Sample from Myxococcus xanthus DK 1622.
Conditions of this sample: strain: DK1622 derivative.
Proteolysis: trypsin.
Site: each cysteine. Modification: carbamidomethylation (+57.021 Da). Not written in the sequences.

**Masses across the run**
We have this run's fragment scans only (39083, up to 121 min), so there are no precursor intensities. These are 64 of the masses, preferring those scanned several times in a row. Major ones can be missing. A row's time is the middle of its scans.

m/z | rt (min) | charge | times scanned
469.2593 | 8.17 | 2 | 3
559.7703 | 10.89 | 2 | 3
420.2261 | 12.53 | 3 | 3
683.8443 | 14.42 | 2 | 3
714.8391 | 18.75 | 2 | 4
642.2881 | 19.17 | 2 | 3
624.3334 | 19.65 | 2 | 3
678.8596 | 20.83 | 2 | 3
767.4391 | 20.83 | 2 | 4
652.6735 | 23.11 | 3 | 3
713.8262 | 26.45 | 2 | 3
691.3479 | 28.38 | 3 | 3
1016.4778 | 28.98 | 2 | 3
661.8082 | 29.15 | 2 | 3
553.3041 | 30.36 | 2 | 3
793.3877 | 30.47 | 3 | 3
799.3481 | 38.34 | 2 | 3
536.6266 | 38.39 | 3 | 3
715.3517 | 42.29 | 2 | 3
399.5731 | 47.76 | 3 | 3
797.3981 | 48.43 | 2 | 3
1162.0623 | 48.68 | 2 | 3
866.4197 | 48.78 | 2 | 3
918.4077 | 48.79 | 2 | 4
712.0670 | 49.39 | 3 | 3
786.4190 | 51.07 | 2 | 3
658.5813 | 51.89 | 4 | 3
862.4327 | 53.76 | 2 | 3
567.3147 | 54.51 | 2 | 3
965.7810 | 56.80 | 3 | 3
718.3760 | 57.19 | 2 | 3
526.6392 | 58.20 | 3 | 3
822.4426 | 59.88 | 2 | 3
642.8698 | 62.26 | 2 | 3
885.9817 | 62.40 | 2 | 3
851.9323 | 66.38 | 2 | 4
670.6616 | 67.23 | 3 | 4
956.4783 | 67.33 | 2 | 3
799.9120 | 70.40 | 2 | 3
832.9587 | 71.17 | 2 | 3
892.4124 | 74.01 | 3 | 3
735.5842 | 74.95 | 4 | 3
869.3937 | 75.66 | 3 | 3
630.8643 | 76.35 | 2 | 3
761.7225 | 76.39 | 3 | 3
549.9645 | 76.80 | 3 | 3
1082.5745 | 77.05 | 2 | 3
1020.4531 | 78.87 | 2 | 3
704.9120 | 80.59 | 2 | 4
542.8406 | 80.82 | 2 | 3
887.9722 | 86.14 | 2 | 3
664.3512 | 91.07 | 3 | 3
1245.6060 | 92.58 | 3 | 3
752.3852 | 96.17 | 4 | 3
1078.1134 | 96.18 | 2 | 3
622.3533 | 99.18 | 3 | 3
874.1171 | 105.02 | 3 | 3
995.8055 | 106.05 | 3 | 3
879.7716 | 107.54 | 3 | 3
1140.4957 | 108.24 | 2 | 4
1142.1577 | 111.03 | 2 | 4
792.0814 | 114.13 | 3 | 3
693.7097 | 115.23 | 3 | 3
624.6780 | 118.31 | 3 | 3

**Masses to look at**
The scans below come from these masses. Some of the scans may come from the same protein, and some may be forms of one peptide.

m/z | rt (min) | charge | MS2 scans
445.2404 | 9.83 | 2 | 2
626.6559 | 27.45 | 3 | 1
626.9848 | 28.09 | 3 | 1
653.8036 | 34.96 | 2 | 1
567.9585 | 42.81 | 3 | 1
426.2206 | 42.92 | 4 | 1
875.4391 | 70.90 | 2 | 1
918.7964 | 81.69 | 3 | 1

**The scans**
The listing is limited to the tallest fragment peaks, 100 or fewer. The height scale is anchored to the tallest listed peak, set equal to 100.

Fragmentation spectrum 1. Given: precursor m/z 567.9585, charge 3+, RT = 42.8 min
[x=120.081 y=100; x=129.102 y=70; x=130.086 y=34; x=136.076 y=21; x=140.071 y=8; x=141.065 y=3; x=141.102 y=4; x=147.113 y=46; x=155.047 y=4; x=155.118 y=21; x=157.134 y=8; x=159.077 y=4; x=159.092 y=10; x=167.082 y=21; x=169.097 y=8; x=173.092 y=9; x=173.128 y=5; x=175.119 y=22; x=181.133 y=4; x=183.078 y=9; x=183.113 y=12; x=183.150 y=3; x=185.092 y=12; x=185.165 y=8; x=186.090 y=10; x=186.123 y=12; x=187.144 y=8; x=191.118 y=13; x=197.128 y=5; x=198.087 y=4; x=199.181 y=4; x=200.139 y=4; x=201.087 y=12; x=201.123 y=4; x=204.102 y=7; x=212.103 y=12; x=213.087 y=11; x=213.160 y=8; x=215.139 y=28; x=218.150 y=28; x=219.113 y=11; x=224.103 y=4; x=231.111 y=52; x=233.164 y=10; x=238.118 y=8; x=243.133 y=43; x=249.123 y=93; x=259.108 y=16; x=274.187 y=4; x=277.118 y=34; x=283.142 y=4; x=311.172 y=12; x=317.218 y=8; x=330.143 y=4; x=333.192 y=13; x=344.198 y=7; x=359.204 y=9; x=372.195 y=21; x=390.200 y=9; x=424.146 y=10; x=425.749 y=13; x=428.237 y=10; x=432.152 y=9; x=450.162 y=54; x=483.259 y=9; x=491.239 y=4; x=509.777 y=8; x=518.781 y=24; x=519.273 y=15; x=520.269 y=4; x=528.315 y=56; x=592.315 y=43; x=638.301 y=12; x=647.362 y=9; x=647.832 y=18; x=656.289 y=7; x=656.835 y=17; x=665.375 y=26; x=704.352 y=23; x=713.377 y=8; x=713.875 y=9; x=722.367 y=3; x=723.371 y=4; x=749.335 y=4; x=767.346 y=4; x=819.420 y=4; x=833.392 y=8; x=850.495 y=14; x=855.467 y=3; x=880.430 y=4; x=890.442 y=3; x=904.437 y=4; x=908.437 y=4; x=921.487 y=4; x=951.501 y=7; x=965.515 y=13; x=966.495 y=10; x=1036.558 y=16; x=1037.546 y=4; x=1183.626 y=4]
Fragment annotation: 120.081 (Imm-F), 129.102 (y1-H2O), 130.086 (y1-NH3), 147.113 (y1), 186.123 (internal-GK), 191.118 (internal-FA-CO), 200.139 (y2-H2O), 201.123 (y2-NH3), 212.103 (internal-PN), 215.139 (internal-LE-CO), 218.150 (y2), 219.113 (internal-FA), 243.133 (internal-LE), 249.123 (a2), 259.108 (b2-H2O), 277.118 (b2), 311.172 (internal-PNV), 317.218 (y3), 333.192 (y6(2+)), 372.195 (b3-H2O), 390.200 (b3), 425.749 (y8(2+)), 483.259 (y9(2+)), 509.777 (y10-H2O(2+)), 518.781 (y10(2+)), 528.315 (y5), 592.315 (y11(2+)), 647.832 (y12-H2O(2+)), 656.835 (y12(2+)), 665.375 (y6), 713.377 (y13(2+)), 713.875 (y13(2+) isotope), 850.495 (y8), 965.515 (y9), 1036.558 (y10), 1183.626 (y11)
Possible sequences:
  EFLEFADGKHPNVAK 99%
From: ATP synthase subunit alpha (atpA, Q1CWT2)
Further peaks fit a co-eluting peptide: ETAEGQWWK [z=2] - 519.273 (y3), 704.352 (y5), 833.392 (y6), 904.437 (y7)

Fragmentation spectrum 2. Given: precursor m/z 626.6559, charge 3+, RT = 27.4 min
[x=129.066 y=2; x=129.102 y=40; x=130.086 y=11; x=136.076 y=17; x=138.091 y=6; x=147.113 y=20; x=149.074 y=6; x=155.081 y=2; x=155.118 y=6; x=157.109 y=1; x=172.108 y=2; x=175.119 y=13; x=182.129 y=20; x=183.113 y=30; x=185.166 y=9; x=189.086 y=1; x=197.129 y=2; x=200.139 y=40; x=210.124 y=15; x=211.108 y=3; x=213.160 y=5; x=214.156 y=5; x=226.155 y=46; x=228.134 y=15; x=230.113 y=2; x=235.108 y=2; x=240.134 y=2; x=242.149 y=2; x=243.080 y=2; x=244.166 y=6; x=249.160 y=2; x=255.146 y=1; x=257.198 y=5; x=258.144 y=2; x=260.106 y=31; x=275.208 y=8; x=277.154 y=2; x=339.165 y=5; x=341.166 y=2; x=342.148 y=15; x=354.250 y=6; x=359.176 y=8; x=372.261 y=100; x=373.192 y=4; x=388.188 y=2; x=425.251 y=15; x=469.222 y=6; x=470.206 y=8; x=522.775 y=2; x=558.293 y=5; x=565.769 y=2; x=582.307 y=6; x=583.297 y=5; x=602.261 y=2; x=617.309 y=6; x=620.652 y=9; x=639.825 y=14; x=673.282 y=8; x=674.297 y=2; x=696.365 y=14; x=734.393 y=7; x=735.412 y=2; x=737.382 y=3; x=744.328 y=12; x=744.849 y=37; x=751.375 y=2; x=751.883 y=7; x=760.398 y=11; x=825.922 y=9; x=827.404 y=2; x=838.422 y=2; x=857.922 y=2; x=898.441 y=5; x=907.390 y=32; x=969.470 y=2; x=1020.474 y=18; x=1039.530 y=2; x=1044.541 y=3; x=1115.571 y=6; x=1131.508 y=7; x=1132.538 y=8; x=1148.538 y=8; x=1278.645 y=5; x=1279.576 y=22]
Fragment annotation: 129.102 (y1-H2O), 130.086 (y1-NH3), 136.076 (Imm-Y), 147.113 (y1), 200.139 (a2), 210.124 (b2-H2O), 211.108 (b2-NH3), 214.156 (internal-QI-CO), 226.155 (internal-PK), 228.134 (b2), 235.108 (internal-YA), 242.149 (internal-QI), 249.160 (internal-IY-CO), 257.198 (y2-H2O), 260.106 (internal-MQ), 275.208 (y2), 277.154 (internal-IY), 341.166 (b3-H2O), 342.148 (b3-NH3), 354.250 (y3-H2O), 359.176 (b3), 372.261 (y3), 373.192 (internal-MQI), 469.222 (b4-H2O), 470.206 (b4-NH3), 522.775 (y9(2+)), 558.293 (y10(2+)), 582.307 (b5-H2O), 620.652 (parent-H2O(3+)), 639.825 (y11(2+)), 696.365 (y12(2+)), 744.849 (b13-H2O(2+)), 751.883 (y13-NH3(2+)), 760.398 (y13(2+)), 825.922 (y14(2+)), 857.922 (b15-NH3(2+)), 1044.541 (y9), 1115.571 (y10), 1278.645 (y11)
Possible sequences:
  QVMQIYAATNRDDPKK 99%
From: ATP synthase subunit alpha (atpA, Q1CWT2)

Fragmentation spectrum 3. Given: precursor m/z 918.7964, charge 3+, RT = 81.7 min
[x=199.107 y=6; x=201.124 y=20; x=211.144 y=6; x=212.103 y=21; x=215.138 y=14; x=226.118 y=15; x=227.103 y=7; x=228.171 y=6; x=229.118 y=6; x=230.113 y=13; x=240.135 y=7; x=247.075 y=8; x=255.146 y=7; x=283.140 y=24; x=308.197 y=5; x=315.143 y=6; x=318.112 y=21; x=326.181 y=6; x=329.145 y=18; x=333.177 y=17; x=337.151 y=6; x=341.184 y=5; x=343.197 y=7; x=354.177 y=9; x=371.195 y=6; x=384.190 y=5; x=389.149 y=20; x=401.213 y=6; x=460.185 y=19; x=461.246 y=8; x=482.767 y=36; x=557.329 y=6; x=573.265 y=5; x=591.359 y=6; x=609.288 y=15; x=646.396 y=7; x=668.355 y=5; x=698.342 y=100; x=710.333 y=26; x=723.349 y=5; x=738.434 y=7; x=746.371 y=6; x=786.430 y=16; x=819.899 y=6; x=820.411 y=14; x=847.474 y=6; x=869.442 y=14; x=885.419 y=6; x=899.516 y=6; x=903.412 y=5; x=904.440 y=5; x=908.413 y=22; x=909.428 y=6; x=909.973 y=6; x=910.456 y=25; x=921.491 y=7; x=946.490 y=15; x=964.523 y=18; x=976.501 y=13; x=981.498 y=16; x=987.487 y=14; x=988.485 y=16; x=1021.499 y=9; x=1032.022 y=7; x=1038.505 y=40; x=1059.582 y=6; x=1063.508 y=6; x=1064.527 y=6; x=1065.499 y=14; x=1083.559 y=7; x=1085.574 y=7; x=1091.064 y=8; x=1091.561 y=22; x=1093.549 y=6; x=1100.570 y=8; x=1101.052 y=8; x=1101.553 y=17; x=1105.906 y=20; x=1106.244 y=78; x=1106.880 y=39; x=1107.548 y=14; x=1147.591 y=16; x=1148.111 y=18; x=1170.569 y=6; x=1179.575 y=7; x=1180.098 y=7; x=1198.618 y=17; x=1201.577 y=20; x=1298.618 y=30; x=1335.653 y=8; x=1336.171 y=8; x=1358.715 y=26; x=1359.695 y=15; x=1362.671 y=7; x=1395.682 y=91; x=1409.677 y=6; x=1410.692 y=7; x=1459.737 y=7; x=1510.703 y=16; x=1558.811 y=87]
Fragment annotation: none made
Possible sequences: no confident match
Seems to contain ions of: AAMDALTQTLVKDPPYGATVTFEGEK [z=3] - 333.177 (y3), 389.149 (b4), 460.185 (b5), 609.288 (y5), 710.333 (y6), 910.456 (y8), 1038.505 (y10), 1201.577 (y11), 1298.618 (y12), 1395.682 (y13), 1510.703 (y14)

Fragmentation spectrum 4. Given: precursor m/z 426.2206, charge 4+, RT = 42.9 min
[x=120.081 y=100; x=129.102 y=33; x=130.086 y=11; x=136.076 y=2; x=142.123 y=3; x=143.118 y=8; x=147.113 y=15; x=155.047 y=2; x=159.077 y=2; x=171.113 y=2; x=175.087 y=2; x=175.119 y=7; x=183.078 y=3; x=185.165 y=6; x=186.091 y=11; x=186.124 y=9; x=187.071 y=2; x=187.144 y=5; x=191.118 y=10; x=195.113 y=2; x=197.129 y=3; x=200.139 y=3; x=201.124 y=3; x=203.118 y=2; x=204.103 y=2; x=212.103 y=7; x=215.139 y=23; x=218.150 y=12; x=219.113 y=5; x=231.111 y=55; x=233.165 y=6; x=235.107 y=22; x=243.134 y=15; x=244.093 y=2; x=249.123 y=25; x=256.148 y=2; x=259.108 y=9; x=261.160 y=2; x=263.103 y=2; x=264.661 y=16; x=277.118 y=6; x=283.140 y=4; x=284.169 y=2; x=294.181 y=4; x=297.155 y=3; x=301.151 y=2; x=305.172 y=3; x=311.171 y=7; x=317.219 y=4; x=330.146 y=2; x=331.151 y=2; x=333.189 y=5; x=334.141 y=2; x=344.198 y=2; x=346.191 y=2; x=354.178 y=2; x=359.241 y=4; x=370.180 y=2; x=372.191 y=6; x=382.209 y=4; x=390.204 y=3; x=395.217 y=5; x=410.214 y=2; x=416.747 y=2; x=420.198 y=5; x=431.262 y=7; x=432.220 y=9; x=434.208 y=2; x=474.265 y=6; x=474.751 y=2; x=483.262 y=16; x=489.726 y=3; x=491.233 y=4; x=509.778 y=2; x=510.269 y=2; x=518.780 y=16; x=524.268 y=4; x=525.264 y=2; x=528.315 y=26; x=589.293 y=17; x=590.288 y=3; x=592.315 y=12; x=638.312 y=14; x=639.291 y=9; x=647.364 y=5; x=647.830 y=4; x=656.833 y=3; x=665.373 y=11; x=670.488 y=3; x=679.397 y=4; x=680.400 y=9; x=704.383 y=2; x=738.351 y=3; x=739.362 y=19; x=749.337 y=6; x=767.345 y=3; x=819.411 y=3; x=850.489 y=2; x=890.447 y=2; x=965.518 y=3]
The same neutral mass as scan 1, in a different charge state and at about the same time. The peaks in common include that scan's y6, y6(2+), y8, y9, y9(2+), y10(2+), y11(2+) and y12(2+).
Fragment annotation: 120.081 (Imm-F), 129.102 (y1-H2O), 130.086 (y1-NH3), 143.118 (internal-VA-CO), 147.113 (y1), 159.077 (internal-AD-CO), 171.113 (internal-VA), 186.124 (internal-GK), 187.071 (internal-AD), 191.118 (internal-FA-CO), 200.139 (y2-H2O), 201.124 (y2-NH3), 212.103 (internal-PN), 215.139 (internal-LE-CO), 218.150 (y2), 219.113 (internal-FA), 233.165 (internal-FL-CO), 243.134 (internal-LE), 244.093 (internal-ADG), 249.123 (a2), 256.148 (y5-NH3(2+)), 259.108 (b2-H2O), 261.160 (internal-FL), 264.661 (y5(2+)), 277.118 (b2), 284.169 (y8(3+)), 301.151 (internal-DGK), 311.171 (internal-PNV), 317.219 (y3), 333.189 (y6(2+)), 334.141 (internal-FAD), 346.191 (y10(3+)), 372.191 (b3-H2O), 382.209 (internal-PNVA), 390.204 (b3), 395.217 (y11(3+)), 431.262 (y4), 474.751 (y9-NH3(2+)), 483.262 (y9(2+)), 509.778 (y10-H2O(2+)), 510.269 (y10-NH3(2+)), 518.780 (y10(2+)), 528.315 (y5), 592.315 (y11(2+)), 647.830 (y12-H2O(2+)), 656.833 (y12(2+)), 665.373 (y6), 850.489 (y8), 965.518 (y9)
Possible sequences:
  EFLEFADGKHPNVAK 99%
From: ATP synthase subunit alpha (atpA, Q1CWT2)

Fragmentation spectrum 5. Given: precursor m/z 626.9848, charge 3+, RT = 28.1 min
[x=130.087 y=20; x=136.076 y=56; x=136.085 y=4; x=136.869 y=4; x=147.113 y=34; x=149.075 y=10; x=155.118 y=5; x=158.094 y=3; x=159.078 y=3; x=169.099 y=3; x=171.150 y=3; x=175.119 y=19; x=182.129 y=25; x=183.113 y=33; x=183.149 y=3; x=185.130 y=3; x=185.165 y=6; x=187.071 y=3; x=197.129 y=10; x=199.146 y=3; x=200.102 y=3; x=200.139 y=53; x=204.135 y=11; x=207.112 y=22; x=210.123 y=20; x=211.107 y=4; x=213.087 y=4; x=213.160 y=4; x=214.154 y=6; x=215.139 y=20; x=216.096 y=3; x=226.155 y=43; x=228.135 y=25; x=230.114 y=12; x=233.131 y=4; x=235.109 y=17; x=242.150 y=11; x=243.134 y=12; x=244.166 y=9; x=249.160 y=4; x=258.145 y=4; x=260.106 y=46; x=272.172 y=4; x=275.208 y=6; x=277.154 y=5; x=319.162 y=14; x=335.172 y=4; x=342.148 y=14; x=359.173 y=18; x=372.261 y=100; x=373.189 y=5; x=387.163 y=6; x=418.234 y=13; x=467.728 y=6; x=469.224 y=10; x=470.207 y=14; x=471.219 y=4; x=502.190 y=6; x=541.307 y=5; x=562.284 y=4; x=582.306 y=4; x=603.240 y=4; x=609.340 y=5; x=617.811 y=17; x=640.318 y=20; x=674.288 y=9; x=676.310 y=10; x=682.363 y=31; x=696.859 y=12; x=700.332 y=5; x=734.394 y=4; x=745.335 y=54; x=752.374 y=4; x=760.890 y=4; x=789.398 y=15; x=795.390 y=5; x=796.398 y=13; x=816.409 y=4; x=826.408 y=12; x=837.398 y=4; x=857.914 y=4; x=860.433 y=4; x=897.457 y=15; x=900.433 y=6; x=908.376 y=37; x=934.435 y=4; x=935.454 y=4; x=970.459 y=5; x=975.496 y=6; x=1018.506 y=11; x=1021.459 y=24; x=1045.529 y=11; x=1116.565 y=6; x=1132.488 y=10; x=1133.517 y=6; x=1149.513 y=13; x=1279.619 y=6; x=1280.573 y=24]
Compared with scan 2, the neutral mass is about 0.99 Da heavier. Shared peaks include that scan's b2, b3, y1, y2 and y3. Moved by the same mass, divided by the ion's charge: scan 2's y9 to 1045.529, y10 to 1116.565, y11 to 1279.619, y11(2+) to 640.318, y12(2+) to 696.859.
Fragment annotation: 130.087 (y1-NH3), 136.076 (Imm-Y), 147.113 (y1), 200.139 (a2), 207.112 (internal-YA-CO), 210.123 (b2-H2O), 211.107 (b2-NH3), 213.087 (internal-DP), 214.154 (internal-QI-CO), 226.155 (internal-PK), 228.135 (b2), 235.109 (internal-YA), 242.150 (internal-QI), 249.160 (internal-IY-CO), 260.106 (internal-MQ), 275.208 (y2), 277.154 (internal-IY), 342.148 (b3-NH3), 359.173 (b3), 372.261 (y3), 373.189 (internal-MQI), 387.163 (internal-N[+0.9840]RD), 469.224 (b4-H2O), 470.207 (b4-NH3), 502.190 (internal-N[+0.9840]RDD), 582.306 (b5-H2O), 640.318 (y11(2+)), 696.859 (y12(2+)), 745.335 (b13-H2O(2+)), 752.374 (y13-NH3(2+)), 760.890 (y13(2+)), 816.409 (b7-H2O), 826.408 (y14(2+)), 857.914 (b15-H2O(2+)), 1045.529 (y9), 1116.565 (y10), 1279.619 (y11)
Possible sequences:
  QVMQIYAATN[+0.9840]RDDPKK 85%
  another sequence or form 15%
From: ATP synthase subunit alpha (atpA, Q1CWT2)

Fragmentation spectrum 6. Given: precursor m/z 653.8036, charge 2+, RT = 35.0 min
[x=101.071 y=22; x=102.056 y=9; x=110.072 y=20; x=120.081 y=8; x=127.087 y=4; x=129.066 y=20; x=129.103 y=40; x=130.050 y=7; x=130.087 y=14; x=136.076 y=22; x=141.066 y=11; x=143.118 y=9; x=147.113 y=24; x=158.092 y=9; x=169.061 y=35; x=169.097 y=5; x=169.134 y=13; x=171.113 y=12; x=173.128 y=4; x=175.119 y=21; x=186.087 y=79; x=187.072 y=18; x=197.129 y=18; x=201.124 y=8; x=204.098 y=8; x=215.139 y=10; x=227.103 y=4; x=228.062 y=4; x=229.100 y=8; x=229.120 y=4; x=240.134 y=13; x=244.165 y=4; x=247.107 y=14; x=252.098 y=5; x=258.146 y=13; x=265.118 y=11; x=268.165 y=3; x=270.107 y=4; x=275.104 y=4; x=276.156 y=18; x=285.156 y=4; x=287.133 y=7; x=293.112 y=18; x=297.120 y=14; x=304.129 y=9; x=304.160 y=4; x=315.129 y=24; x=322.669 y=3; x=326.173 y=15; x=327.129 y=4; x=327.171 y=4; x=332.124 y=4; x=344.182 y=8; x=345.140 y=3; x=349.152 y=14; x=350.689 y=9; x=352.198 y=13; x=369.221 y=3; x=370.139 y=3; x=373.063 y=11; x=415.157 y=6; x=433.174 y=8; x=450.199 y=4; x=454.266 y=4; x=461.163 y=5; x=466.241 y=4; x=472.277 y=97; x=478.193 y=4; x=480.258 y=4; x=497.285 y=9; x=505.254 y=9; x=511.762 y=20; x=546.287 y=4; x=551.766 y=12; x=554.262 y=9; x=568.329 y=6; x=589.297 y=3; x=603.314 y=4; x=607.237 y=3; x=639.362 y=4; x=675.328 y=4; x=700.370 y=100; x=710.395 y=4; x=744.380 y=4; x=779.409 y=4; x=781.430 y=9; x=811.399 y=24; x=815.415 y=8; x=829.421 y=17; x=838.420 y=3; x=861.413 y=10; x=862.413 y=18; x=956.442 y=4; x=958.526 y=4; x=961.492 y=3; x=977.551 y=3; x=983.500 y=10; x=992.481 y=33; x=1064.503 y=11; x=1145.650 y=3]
Fragment annotation: 101.071 (Imm-Q), 102.056 (a1), 129.103 (y1-H2O), 130.087 (y1-NH3), 136.076 (Imm-Y), 147.113 (y1), 158.092 (internal-GQ-CO), 169.061 (b2-H2O), 169.134 (internal-PV-CO), 186.087 (internal-GQ), 187.072 (b2), 197.129 (internal-PV), 201.124 (internal-VE-CO), 227.103 (internal-EP), 229.100 (internal-PM), 229.120 (internal-VE), 258.146 (y2-H2O), 265.118 (internal-YE-CO), 275.104 (internal-YE-H2O), 276.156 (y2), 287.133 (a3), 293.112 (internal-YE), 297.120 (b3-H2O), 315.129 (b3), 326.173 (internal-PVE), 349.152 (internal-GQY), 350.689 (y6(2+)), 450.199 (a4), 454.266 (y4-H2O), 461.163 (b4-NH3), 472.277 (y4), 478.193 (b4), 551.766 (y9-H2O(2+)), 554.262 (internal-PMPVE), 603.314 (y5), 607.237 (b5), 700.370 (y6), 811.399 (y7-H2O), 829.421 (y7), 992.481 (y8)
Possible sequences:
  Q[+0.9840]GQYEPMPVEK 65%
  QGQ[+0.9840]YEPMPVEK 30%
Same sequence; the site is what is uncertain.
From: ATP synthase subunit alpha (atpA, Q1CWT2)

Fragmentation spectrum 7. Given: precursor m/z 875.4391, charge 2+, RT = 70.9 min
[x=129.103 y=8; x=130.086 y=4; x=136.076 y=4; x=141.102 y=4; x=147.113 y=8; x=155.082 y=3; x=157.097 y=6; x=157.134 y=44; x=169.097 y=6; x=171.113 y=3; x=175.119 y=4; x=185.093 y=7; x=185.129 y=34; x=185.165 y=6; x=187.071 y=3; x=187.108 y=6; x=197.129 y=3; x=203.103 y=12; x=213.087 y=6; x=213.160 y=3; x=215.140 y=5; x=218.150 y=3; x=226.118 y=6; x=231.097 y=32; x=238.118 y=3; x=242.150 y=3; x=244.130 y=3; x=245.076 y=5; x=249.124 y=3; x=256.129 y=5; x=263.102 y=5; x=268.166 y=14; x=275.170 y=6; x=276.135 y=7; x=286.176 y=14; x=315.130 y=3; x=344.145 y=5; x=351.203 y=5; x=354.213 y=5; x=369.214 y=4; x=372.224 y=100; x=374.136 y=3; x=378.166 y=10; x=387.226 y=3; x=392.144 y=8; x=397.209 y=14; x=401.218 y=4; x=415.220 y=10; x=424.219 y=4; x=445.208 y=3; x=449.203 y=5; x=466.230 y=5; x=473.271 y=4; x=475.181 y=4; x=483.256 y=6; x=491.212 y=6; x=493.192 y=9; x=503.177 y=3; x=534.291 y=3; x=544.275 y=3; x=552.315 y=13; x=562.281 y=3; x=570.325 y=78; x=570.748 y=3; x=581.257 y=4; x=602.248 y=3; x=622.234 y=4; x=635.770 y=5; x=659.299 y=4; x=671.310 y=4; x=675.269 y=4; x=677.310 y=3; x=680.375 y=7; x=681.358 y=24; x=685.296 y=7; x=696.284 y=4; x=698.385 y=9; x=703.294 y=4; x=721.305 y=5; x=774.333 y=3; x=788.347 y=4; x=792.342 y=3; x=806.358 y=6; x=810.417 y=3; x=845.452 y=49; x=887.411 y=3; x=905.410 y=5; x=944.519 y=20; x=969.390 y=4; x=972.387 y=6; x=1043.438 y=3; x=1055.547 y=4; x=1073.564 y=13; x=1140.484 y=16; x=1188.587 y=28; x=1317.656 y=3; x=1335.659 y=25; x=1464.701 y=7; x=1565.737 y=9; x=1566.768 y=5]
Fragment annotation: 129.103 (y1-H2O), 130.086 (y1-NH3), 147.113 (y1), 155.082 (internal-PG), 157.134 (a2), 185.129 (b2), 197.129 (internal-IT-H2O), 203.103 (internal-TE-CO), 213.087 (internal-TE-H2O), 215.140 (internal-IT), 218.150 (y2), 226.118 (internal-QP), 231.097 (internal-TE), 238.118 (internal-TPG-H2O), 245.076 (internal-N[+0.9840]E), 256.129 (internal-TPG), 263.102 (internal-FN[+0.9840]), 268.166 (b3-H2O), 275.170 (y3), 276.135 (internal-FQ), 286.176 (b3), 344.145 (internal-N[+0.9840]EV), 354.213 (y4-H2O), 372.224 (y4), 374.136 (internal-EFN[+0.9840]-H2O), 378.166 (internal-TEF), 387.226 (a4), 392.144 (internal-EFN[+0.9840]), 397.209 (b4-H2O), 415.220 (b4), 424.219 (internal-QPTP), 473.271 (y5), 491.212 (internal-FN[+0.9840]EV), 493.192 (internal-TEFN[+0.9840]), 544.275 (b5-H2O), 552.315 (y6-H2O), 570.325 (y6), 659.299 (b6-H2O), 677.310 (b6), 680.375 (y7-H2O), 681.358 (y7-NH3), 698.385 (y7), 788.347 (b7-H2O), 806.358 (b7), 845.452 (y8), 887.411 (b8-H2O), 944.519 (y9), 1055.547 (y10-H2O), 1073.564 (y10), 1188.587 (y11), 1317.656 (y12-H2O), 1335.659 (y12), 1464.701 (y13), 1565.737 (y14)
Possible sequences:
  AITEFN[+0.9840]EVFQPTPGAK 99%
From: ATP synthase subunit alpha (atpA, Q1CWT2)

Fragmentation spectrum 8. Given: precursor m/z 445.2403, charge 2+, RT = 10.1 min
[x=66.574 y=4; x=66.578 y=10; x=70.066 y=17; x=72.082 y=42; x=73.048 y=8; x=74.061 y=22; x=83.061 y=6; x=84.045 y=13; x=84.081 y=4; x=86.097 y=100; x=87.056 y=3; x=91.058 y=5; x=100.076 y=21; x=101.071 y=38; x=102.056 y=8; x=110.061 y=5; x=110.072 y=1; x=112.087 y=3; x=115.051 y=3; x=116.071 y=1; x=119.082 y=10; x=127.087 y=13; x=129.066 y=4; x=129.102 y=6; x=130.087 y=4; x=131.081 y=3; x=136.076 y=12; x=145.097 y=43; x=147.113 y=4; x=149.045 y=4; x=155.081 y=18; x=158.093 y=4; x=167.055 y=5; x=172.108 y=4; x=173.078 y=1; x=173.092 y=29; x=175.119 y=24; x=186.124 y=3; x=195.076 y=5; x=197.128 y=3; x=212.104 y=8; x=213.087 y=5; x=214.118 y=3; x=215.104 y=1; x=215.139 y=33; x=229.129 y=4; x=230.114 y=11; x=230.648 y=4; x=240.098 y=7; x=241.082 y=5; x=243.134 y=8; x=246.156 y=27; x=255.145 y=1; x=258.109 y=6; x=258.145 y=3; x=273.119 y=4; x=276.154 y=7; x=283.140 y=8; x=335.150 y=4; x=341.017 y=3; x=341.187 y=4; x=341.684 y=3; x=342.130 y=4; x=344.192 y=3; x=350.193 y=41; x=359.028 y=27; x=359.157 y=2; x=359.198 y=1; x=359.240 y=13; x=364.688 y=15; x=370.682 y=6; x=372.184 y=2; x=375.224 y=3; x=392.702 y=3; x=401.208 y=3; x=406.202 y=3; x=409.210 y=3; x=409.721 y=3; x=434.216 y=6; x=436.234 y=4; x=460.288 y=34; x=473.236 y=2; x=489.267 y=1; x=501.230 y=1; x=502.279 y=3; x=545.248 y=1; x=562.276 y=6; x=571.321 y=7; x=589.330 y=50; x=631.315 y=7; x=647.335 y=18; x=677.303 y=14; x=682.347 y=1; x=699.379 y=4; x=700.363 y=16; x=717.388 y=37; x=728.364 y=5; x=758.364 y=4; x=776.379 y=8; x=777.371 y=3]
Fragment annotation: 74.061 (Imm-T), 84.045 (Imm-E-H2O), 86.097 (Imm-L/I), 101.071 (Imm-Q), 102.056 (Imm-E), 112.087 (Imm-R-NH3), 145.097 (a2), 155.081 (b2-H2O), 158.093 (y1-NH3), 173.092 (b2), 175.119 (y1), 197.128 (internal-TL-H2O), 212.104 (internal-TQ-H2O), 215.139 (internal-TL), 229.129 (y2-NH3), 230.114 (internal-TQ), 230.648 (y4(2+)), 240.098 (internal-QE-H2O), 246.156 (y2), 258.109 (internal-QE), 283.140 (b3-H2O), 350.193 (y6-H2O(2+)), 359.157 (internal-TQE), 359.198 (y6(2+)), 359.240 (y3), 401.208 (y7-NH3(2+)), 409.721 (y7(2+)), 436.234 (parent-H2O(2+)), 460.288 (y4), 571.321 (y5-H2O), 589.330 (y5), 699.379 (y6-H2O), 700.363 (y6-NH3), 717.388 (y6)
Possible sequences:
  ATQETLAR 99%
From: ATP synthase subunit alpha (atpA, Q1CWT2)

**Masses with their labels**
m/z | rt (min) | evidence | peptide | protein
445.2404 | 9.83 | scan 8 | ATQETLAR | atpA
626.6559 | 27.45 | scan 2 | QVMQIYAATNRDDPKK | atpA
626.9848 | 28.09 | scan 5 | QVMQIYAATN[+0.9840]RDDPKK | atpA
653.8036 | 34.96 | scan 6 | Q[+0.9840]GQYEPMPVEK (site uncertain) | atpA
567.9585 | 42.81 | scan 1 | EFLEFADGKHPNVAK | atpA
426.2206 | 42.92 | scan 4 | EFLEFADGKHPNVAK | atpA
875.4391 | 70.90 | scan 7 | AITEFN[+0.9840]EVFQPTPGAK | atpA
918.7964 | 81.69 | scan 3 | unassigned | -

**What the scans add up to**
- Scans 1, 2, 4, 5, 6, 7 and 8: 5 peptides of ATP synthase subunit alpha (atpA, Q1CWT2). These scans cover residues 405-412, 422-448, 466-480 and 499-514 of its 515 residues.